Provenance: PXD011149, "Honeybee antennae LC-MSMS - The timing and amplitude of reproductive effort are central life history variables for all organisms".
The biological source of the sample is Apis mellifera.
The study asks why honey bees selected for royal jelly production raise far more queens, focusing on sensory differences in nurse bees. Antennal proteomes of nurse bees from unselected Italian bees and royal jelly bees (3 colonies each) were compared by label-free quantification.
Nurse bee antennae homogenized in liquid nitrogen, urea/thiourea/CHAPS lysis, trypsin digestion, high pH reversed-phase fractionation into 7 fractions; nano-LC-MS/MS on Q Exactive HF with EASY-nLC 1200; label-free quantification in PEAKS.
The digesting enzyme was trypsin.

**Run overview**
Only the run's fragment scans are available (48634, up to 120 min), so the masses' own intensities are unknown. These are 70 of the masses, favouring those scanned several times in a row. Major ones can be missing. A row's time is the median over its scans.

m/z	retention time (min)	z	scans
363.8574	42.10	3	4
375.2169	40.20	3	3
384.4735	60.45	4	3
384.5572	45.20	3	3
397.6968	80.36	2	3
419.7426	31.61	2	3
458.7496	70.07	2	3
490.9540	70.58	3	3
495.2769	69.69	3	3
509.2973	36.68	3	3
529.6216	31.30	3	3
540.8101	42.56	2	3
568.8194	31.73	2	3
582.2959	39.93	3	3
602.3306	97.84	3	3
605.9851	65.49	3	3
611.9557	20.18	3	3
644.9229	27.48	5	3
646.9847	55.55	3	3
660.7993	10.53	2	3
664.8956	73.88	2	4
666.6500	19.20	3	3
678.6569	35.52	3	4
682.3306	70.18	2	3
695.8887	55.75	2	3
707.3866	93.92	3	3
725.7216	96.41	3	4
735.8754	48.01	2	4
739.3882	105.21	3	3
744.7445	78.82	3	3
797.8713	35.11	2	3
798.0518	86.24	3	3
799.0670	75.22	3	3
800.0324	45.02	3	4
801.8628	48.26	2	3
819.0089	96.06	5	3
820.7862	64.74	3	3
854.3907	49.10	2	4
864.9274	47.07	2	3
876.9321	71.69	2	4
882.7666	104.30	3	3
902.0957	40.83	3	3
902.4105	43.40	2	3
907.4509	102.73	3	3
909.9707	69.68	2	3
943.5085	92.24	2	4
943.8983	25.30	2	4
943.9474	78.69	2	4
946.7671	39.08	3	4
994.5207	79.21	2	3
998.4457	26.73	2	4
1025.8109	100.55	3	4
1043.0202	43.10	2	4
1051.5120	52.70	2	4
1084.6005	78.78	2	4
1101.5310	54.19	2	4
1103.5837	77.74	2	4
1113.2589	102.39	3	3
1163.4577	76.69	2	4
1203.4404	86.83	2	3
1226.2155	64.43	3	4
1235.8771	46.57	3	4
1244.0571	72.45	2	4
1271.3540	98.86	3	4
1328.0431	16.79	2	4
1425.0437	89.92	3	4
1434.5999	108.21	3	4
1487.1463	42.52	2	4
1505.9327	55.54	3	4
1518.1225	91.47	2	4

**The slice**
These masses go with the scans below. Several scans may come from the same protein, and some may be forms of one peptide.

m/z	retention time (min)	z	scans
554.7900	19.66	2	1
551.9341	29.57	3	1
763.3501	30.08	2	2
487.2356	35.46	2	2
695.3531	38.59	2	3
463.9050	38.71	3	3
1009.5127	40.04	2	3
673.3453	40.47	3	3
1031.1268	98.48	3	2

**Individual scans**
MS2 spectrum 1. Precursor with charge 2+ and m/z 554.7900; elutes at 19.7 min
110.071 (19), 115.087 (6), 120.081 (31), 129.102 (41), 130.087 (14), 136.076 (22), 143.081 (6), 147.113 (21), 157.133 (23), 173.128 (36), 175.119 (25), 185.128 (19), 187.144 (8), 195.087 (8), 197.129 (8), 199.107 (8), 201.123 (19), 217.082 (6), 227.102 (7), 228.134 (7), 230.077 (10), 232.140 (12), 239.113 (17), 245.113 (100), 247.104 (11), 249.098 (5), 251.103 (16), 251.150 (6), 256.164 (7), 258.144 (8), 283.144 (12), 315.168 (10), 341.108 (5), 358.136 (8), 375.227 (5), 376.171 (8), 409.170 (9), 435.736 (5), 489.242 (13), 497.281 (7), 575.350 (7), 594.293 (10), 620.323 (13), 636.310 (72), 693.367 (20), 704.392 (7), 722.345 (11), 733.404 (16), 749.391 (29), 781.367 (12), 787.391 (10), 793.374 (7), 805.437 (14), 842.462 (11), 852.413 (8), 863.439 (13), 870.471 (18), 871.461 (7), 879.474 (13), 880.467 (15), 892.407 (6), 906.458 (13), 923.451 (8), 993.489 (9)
Ranking:
1. THHISEGSIK - 90%
Peak assignments: imm(H) 110.071; y1-H2O 129.102; y1-NH3 130.087; y1 147.113; b2 239.113; y5-H2O^2 258.144; b3 376.171; y8^2 435.736; y6 620.323; y7 733.404; y8 870.471
Probably co-isolated: DNQIFQEGR, 2+, precursor 553.77. Ions: y1 175.119; b2 230.077; y2 232.140; b3 358.136; y4 489.242; y5 636.310; y6 749.391

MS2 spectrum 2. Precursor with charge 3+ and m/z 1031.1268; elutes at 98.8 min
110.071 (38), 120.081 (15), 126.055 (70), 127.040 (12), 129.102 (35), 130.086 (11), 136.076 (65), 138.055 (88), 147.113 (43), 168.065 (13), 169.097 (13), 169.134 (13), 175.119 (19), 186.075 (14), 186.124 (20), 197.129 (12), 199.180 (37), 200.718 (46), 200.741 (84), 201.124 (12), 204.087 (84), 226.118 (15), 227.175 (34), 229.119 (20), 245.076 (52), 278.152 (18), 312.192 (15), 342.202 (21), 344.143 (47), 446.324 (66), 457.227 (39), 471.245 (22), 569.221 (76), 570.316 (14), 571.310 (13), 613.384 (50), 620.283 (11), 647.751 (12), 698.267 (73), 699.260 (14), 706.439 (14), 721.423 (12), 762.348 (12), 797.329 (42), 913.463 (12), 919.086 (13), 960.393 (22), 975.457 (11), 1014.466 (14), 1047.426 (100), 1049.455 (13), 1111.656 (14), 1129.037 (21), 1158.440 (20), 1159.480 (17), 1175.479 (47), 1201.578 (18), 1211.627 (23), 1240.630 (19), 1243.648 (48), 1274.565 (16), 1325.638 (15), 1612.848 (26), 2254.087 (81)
Ranking:
1. IIDEVYNGNVNVEDENVQSYVEC[Carbamidomethyl]MMK - 99%
Peak assignments: y1-H2O 129.102; y1-NH3 130.086; imm(Y) 136.076; y1 147.113; a2 199.180; b2 227.175; y2 278.152; b3 342.202; int(DEV) 344.143; int(IDEV) 457.227; b4 471.245; y4 569.221; b5 570.316; y5 698.267; y6 797.329; y7 960.393; y8 1047.426; y9-NH3 1158.440; y9 1175.479; y10 1274.565

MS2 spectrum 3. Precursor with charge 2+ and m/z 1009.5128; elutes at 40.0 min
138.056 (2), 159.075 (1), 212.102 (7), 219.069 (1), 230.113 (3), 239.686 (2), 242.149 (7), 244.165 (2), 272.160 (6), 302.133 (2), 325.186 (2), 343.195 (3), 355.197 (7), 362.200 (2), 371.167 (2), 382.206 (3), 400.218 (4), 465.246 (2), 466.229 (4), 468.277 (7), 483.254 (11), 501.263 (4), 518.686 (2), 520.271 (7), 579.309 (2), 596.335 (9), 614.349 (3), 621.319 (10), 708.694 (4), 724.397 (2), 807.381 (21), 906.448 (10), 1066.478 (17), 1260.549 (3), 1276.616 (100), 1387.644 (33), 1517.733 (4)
Ranking:
1. TGIQTLQPIC[Carbamidomethyl]VGETGTSQK - 99%
Peak assignments: b2 159.075; int(QT-H2O) 212.102; int(QT) 230.113; int(IQ) 242.149; a3 244.165; b3 272.160; int(IQT-H2O) 325.186; int(IQT) 343.195; y3 362.200; b4-H2O 382.206; b4 400.218; b5-H2O 483.254; b5 501.263; y5 520.271; b6-H2O 596.335; b6 614.349; y6 621.319; b7-H2O 724.397; y8 807.381; y9 906.448; y10 1066.478; y12 1276.616; y13-NH3 1387.644

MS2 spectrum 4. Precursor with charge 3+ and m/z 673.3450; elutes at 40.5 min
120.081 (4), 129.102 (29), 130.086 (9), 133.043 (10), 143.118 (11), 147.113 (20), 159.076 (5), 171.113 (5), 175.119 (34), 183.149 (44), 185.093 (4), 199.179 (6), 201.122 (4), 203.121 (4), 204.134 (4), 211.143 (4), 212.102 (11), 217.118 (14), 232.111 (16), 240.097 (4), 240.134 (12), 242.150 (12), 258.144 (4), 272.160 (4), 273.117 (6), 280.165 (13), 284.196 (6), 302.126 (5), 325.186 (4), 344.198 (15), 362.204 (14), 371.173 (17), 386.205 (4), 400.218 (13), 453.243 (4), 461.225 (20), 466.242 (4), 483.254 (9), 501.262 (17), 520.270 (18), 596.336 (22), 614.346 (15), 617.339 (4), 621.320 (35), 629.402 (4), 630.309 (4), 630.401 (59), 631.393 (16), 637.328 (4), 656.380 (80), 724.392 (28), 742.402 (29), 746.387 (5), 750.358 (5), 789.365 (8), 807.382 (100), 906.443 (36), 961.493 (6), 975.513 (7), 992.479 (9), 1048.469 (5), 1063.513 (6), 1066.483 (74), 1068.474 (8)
Same neutral mass as scan 3, at another charge and at about the same time. Recurring here: scan 3's b5, b6, y3, y5, y6, y8, y9 and y10.
Ranking:
1. TGIQTLQPIC[Carbamidomethyl]VGETGTSQK - 99%
Peak assignments: y1-H2O 129.102; y1-NH3 130.086; imm(C(cam)) 133.043; int(GI-CO) 143.118; y1 147.113; b2 159.076; int(GI) 171.113; int(PI-CO) 183.149; int(PI) 211.143; int(IQ) 242.150; y2-NH3 258.144; b3 272.160; y3-H2O 344.198; y3 362.204; int(PIC[Carbamidomethyl]) 371.173; b4 400.218; b5-H2O 483.254; b5 501.262; y5 520.270; b6-H2O 596.336; b6 614.346; y6 621.320; y12-NH3^2 630.309; b7-H2O 724.392; b7 742.402; y7 750.358; y8-H2O 789.365; y8 807.382; y9 906.443; y10-H2O 1048.469; y10 1066.483

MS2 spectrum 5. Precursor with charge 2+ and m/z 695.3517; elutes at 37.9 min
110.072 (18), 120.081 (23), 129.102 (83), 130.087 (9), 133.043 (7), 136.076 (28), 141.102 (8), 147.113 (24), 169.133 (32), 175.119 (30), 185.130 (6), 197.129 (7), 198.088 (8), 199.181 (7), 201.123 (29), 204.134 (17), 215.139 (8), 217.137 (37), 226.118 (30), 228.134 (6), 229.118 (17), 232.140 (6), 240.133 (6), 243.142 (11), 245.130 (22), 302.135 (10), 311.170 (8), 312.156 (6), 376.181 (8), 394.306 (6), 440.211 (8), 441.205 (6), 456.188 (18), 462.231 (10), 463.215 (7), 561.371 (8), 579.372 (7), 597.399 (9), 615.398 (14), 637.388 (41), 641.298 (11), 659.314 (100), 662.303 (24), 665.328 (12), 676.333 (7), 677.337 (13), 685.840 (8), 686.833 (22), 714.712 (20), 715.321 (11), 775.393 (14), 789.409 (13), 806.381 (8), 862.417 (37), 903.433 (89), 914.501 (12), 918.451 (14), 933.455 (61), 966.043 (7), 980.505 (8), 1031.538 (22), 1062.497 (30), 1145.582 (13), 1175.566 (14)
Ranking:
1. IMNKPFPWGDGK - 99%
Peak assignments: imm(F) 120.081; y1-H2O 129.102; y1-NH3 130.087; y1 147.113; y2 204.134; a2 217.137; b2 245.130; y3-NH3 302.135; y4 376.181; int(PWGD) 456.188; y6-H2O 641.298; y6 659.314; prec-NH3^2 686.833; y7 806.381; y8 903.433; y9 1031.538; y10 1145.582

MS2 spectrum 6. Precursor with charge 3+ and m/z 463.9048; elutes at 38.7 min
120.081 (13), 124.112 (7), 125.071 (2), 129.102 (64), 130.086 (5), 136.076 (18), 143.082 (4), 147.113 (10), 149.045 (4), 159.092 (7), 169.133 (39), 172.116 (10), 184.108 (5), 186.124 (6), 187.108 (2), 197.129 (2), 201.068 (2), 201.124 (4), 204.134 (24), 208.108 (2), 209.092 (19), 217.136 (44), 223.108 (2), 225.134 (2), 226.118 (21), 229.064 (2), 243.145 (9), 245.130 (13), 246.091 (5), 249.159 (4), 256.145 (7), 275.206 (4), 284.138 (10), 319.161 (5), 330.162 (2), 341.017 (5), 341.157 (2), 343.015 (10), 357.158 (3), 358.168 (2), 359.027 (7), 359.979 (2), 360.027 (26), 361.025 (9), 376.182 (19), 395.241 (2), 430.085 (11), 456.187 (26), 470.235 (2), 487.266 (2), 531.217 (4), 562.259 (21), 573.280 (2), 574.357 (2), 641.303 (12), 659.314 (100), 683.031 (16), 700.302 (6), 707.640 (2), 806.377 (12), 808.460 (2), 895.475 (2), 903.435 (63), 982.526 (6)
Same neutral mass as scan 5, in a different charge state. Recurring here: that scan's b2, y1, y2, y4, y6, y7 and y8.
Ranking:
1. IMNKPFPWGDGK - 99%
Peak assignments: imm(F) 120.081; y1-H2O 129.102; y1-NH3 130.086; y1 147.113; imm(W) 159.092; y2-H2O 186.124; y2-NH3 187.108; y2 204.134; a2 217.136; int(NK) 243.145; b2 245.130; int(MN) 246.091; int(PW-CO) 256.145; int(PW) 284.138; y3 319.161; y6^2 330.162; y4-H2O 358.168; y4 376.182; int(PWGD) 456.187; b4 487.266; y5 562.259; y6-H2O 641.303; y6 659.314; y7 806.377; y8 903.435

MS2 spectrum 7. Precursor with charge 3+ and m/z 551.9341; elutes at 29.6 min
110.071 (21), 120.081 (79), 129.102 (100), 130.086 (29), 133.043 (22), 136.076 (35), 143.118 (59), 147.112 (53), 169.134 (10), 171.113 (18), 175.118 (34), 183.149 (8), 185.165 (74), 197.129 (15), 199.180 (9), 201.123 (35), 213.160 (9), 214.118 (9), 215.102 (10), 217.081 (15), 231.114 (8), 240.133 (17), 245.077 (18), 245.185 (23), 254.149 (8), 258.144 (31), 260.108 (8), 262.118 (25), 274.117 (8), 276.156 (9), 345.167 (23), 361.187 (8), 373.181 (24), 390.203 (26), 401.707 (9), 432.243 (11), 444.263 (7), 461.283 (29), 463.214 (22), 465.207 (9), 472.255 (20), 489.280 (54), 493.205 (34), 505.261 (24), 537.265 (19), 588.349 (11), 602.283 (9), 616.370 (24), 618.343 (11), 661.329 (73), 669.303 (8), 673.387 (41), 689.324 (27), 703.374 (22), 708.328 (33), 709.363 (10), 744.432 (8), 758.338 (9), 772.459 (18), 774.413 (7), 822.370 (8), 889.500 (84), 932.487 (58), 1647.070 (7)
Ranking:
1. KFNVVDENGNFNEK - 99%
Peak assignments: imm(F) 120.081; y1-H2O 129.102; y1-NH3 130.086; y1 147.112; y2-H2O 258.144; y2 276.156; int(FNV) 361.187; a4 461.283; b4-NH3 472.255; b4 489.280; y4 537.265; b5 588.349; b6 703.374; y6 708.328; y7 822.370

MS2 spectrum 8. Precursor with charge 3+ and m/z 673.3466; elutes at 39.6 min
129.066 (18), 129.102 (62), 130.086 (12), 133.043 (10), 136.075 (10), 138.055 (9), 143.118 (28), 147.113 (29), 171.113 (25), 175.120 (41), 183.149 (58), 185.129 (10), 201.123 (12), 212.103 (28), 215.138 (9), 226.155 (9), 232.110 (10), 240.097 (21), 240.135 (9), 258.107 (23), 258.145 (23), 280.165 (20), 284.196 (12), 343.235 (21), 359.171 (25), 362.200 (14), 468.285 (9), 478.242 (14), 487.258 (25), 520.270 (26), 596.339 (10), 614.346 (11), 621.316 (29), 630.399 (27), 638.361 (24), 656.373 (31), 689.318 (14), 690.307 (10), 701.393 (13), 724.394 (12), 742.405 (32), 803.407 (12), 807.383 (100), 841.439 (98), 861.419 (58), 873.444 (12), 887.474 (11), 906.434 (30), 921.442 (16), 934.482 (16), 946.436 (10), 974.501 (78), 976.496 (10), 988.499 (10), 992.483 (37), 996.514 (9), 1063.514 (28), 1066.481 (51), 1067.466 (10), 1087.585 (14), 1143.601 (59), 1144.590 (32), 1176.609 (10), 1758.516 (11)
Same precursor as scan 4. Recurring here: scan 4's b6, b7, y1, y3, y5, y6, y8 and y10.
Ranking:
1. TGIQTLQPIC[Carbamidomethyl]VGETGTSQK - 90%
Peak assignments: y1-H2O 129.102; y1-NH3 130.086; imm(C(cam)) 133.043; y1 147.113; y2-NH3 258.145; y3 362.200; y5 520.270; b6-H2O 596.339; b6 614.346; y6 621.316; b7-H2O 724.394; b7 742.405; y8 807.383; y10 1066.481

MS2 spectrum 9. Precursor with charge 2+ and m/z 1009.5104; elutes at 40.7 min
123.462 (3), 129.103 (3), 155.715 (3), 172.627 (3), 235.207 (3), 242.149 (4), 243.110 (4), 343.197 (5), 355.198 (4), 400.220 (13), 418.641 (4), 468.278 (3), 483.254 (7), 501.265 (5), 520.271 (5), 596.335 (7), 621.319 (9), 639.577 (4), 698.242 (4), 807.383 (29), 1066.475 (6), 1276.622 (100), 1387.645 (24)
The same precursor as scan 3. Shared peaks include scan 3's b4, b5, y5, y6, y8, y10 and y12.
Ranking:
1. TGIQTLQPIC[Carbamidomethyl]VGETGTSQK - 90%
Peak assignments: y1-H2O 129.103; int(IQ) 242.149; int(IQT) 343.197; b4 400.220; b5-H2O 483.254; b5 501.265; y5 520.271; b6-H2O 596.335; y6 621.319; y8 807.383; y10 1066.475; y12 1276.622; y13-NH3 1387.645

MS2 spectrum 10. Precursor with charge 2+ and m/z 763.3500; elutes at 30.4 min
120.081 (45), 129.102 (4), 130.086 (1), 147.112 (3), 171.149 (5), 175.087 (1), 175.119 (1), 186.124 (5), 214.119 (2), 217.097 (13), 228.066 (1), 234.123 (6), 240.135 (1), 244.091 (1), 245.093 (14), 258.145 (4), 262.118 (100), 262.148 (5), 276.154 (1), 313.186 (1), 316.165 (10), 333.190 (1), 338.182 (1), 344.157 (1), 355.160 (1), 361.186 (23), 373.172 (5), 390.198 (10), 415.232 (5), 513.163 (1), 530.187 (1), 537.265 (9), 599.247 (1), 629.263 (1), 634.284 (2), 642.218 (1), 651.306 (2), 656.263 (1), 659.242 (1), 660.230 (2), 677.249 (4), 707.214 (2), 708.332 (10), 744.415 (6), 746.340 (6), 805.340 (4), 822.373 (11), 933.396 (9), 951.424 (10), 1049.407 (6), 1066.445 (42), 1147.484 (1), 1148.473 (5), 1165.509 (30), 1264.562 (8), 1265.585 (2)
Compared with scan 7, this peptide measures about 128.10 Da lighter. Shared peaks include scan 7's y1, y2, y4, y6 and y7. Moved by the same mass: that scan's b4 to 361.186 (b3 here).
Ranking:
1. FNVVDENGNFNEK - 99%
Peak assignments: imm(F) 120.081; y1-H2O 129.102; y1-NH3 130.086; y1 147.112; int(NV-CO) 186.124; int(NV) 214.119; a2 234.123; int(EN) 244.091; b2-NH3 245.093; y2-H2O 258.145; b2 262.118; y2 276.154; int(NVV) 313.186; a3 333.190; b3-NH3 344.157; b3 361.186; y3-NH3 373.172; y3 390.198; y4 537.265; y5-NH3 634.284; y5 651.306; y6 708.332; y7-NH3 805.340; y7 822.373; y8-H2O 933.396; y8 951.424; y9-NH3 1049.407; y9 1066.445; y10-H2O 1147.484; y10-NH3 1148.473; y10 1165.509; y11 1264.562

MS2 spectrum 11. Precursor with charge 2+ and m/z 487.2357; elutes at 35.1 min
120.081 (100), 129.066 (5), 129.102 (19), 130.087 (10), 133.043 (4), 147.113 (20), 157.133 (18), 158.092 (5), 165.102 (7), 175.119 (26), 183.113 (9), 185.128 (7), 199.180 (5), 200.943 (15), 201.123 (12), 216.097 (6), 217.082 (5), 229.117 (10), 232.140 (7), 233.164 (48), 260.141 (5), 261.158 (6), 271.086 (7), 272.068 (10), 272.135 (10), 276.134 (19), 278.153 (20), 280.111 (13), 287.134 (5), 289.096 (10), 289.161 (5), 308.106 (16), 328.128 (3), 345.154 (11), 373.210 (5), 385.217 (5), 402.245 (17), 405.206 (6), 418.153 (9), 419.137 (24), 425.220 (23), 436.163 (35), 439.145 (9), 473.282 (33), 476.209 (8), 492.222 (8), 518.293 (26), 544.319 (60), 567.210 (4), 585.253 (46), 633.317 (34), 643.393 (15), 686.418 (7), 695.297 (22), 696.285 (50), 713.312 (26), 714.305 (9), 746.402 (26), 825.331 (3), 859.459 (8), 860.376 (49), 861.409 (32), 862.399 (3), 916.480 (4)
Ranking:
1. IFQC[Carbamidomethyl]FMK - 99%
Peak assignments: imm(F) 120.081; y1-H2O 129.102; y1-NH3 130.087; imm(C(cam)) 133.043; y1 147.113; a2 233.164; y2-H2O 260.141; b2 261.158; y2 278.153; y3 425.220; int(FQC[Carbamidomethyl]) 436.163; int(C[Carbamidomethyl]FM) 439.145; y4 585.253; y5-NH3 696.285; y5 713.312; y6 860.376

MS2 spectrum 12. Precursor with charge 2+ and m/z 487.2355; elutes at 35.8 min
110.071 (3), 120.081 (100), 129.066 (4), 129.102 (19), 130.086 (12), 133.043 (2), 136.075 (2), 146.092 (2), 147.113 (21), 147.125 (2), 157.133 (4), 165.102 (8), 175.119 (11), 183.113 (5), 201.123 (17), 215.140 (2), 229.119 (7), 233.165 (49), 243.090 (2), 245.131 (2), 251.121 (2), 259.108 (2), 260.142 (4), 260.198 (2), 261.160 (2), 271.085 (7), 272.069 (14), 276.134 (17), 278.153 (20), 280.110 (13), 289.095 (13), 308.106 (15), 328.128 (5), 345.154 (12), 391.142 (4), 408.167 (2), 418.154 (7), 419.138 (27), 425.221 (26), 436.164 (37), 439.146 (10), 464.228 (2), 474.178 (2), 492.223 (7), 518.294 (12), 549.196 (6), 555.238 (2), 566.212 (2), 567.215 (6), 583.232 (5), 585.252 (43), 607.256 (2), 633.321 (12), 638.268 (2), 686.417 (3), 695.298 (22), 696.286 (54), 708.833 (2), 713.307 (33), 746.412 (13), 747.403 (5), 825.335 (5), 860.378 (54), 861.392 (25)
The same precursor as scan 11. Shared peaks include scan 11's b2, y1, y2, y3, y4, y5 and y6.
Ranking:
1. IFQC[Carbamidomethyl]FMK - 99%
Peak assignments: imm(F) 120.081; y1-H2O 129.102; y1-NH3 130.086; imm(C(cam)) 133.043; y1 147.113; a2 233.165; y2-H2O 260.142; b2 261.160; int(FQ) 276.134; y2 278.153; int(C[Carbamidomethyl]F-CO) 280.110; int(QC[Carbamidomethyl]) 289.095; int(C[Carbamidomethyl]F) 308.106; y3 425.221; int(FQC[Carbamidomethyl]) 436.164; int(C[Carbamidomethyl]FM) 439.146; int(FQC[Carbamidomethyl]F) 583.232; y4 585.252; y5-NH3 696.286; y5 713.307; y6 860.378

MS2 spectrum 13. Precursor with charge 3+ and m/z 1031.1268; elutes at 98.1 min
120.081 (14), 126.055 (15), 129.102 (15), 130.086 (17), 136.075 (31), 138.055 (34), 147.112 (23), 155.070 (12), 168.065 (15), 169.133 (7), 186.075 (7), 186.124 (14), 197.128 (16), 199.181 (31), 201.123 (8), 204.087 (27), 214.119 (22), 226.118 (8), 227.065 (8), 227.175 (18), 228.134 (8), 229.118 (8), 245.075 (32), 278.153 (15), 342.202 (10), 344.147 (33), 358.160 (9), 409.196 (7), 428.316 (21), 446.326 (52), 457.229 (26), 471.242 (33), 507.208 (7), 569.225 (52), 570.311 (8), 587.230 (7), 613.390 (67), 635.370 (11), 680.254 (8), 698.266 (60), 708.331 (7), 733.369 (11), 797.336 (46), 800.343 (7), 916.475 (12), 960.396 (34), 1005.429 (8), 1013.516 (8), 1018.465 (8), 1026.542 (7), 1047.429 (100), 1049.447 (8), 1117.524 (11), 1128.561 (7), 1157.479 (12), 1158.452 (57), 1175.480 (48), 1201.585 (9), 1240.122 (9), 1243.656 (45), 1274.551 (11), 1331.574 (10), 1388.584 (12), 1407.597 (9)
Same precursor as scan 2. Recurring here: scan 2's y2, y4, y5, y6, y7, y8, y9 and y10.
Ranking:
1. IIDEVYNGNVNVEDENVQSYVEC[Carbamidomethyl]MMK - 99%
Peak assignments: y1-H2O 129.102; y1-NH3 130.086; imm(Y) 136.075; y1 147.112; int(NV-CO) 186.124; a2 199.181; int(ID-CO) 201.123; int(NV) 214.119; int(DE-H2O) 227.065; b2 227.175; int(VQ) 228.134; int(ID) 229.118; int(DE) 245.075; y2 278.153; b3 342.202; int(DEV) 344.147; int(IDE) 358.160; y3 409.196; int(IDEV) 457.229; b4 471.242; int(DEVY) 507.208; y4 569.225; b5 570.311; y5-H2O 680.254; y5 698.266; b6 733.369; y6 797.336; y7 960.396; b9 1018.465; y8 1047.429; y9-H2O 1157.479; y9-NH3 1158.452; y9 1175.480; y10 1274.551; y11 1388.584

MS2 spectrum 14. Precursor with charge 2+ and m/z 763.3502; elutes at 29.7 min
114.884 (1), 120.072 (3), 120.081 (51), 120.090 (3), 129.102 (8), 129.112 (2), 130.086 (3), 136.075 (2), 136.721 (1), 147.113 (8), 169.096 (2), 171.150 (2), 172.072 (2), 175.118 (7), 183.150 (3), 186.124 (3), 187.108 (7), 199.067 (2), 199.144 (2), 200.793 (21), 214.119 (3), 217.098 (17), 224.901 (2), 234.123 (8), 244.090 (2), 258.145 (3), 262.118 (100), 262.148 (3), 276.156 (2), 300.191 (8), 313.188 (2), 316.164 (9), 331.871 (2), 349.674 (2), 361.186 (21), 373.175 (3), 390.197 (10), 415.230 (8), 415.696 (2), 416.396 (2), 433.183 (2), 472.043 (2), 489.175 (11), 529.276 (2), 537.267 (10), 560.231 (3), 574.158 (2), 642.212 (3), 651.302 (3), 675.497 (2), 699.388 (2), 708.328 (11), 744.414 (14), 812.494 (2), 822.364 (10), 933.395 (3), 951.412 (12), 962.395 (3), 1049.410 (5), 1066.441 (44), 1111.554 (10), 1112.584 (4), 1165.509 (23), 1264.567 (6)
Same precursor as scan 10. Shared peaks include that scan's y4, y5, y6, y7, y8, y9, y10 and y11.
Ranking:
1. FNVVDENGNFNEK - 99%
Peak assignments: imm(F) 120.081; y1-H2O 129.102; y1-NH3 130.086; y1 147.113; int(VV-CO) 171.150; int(NG) 172.072; int(NV-CO) 186.124; int(VV) 199.144; int(NV) 214.119; a2 234.123; int(EN) 244.090; y2-H2O 258.145; b2 262.118; y2 276.156; int(NVV) 313.188; b3 361.186; y3-NH3 373.175; y3 390.197; int(NGNF) 433.183; y4 537.267; y5 651.302; y6 708.328; y7 822.364; y8-H2O 933.395; y8 951.412; y9-NH3 1049.410; y9 1066.441; y10 1165.509; y11 1264.567

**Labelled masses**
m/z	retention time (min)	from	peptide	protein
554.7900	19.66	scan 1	THHISEGSIK	Cytochrome c oxidase subunit 6A1, mitochondrial (A0A7M7FZU5)
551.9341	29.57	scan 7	KFNVVDENGNFNEK	Obp16
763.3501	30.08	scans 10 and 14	FNVVDENGNFNEK	Obp16
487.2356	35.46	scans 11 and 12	IFQC[Carbamidomethyl]FMK	Obp16
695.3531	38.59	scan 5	IMNKPFPWGDGK	Cytochrome c oxidase subunit 6A1, mitochondrial (A0A7M7FZU5)
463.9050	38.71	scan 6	IMNKPFPWGDGK	Cytochrome c oxidase subunit 6A1, mitochondrial (A0A7M7FZU5)
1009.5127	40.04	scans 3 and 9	TGIQTLQPIC[Carbamidomethyl]VGETGTSQK	Obp16
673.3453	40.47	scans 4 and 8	TGIQTLQPIC[Carbamidomethyl]VGETGTSQK	Obp16
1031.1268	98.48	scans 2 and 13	IIDEVYNGNVNVEDENVQSYVEC[Carbamidomethyl]MMK	Obp16

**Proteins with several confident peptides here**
- Scans 1, 5 and 6: 2 peptides of Cytochrome c oxidase subunit 6A1, mitochondrial (LOC726042, A0A7M7FZU5). These scans cover residues 29-38 and 82-93 of its 114 residues.
- Scans 2, 3, 4, 7, 8, 9, 10, 11, 12, 13 and 14: 5 peptides of OBP16 (Obp16, A0A8U0WQ98). These scans cover residues 24-82 and 119-125 of its 135 residues.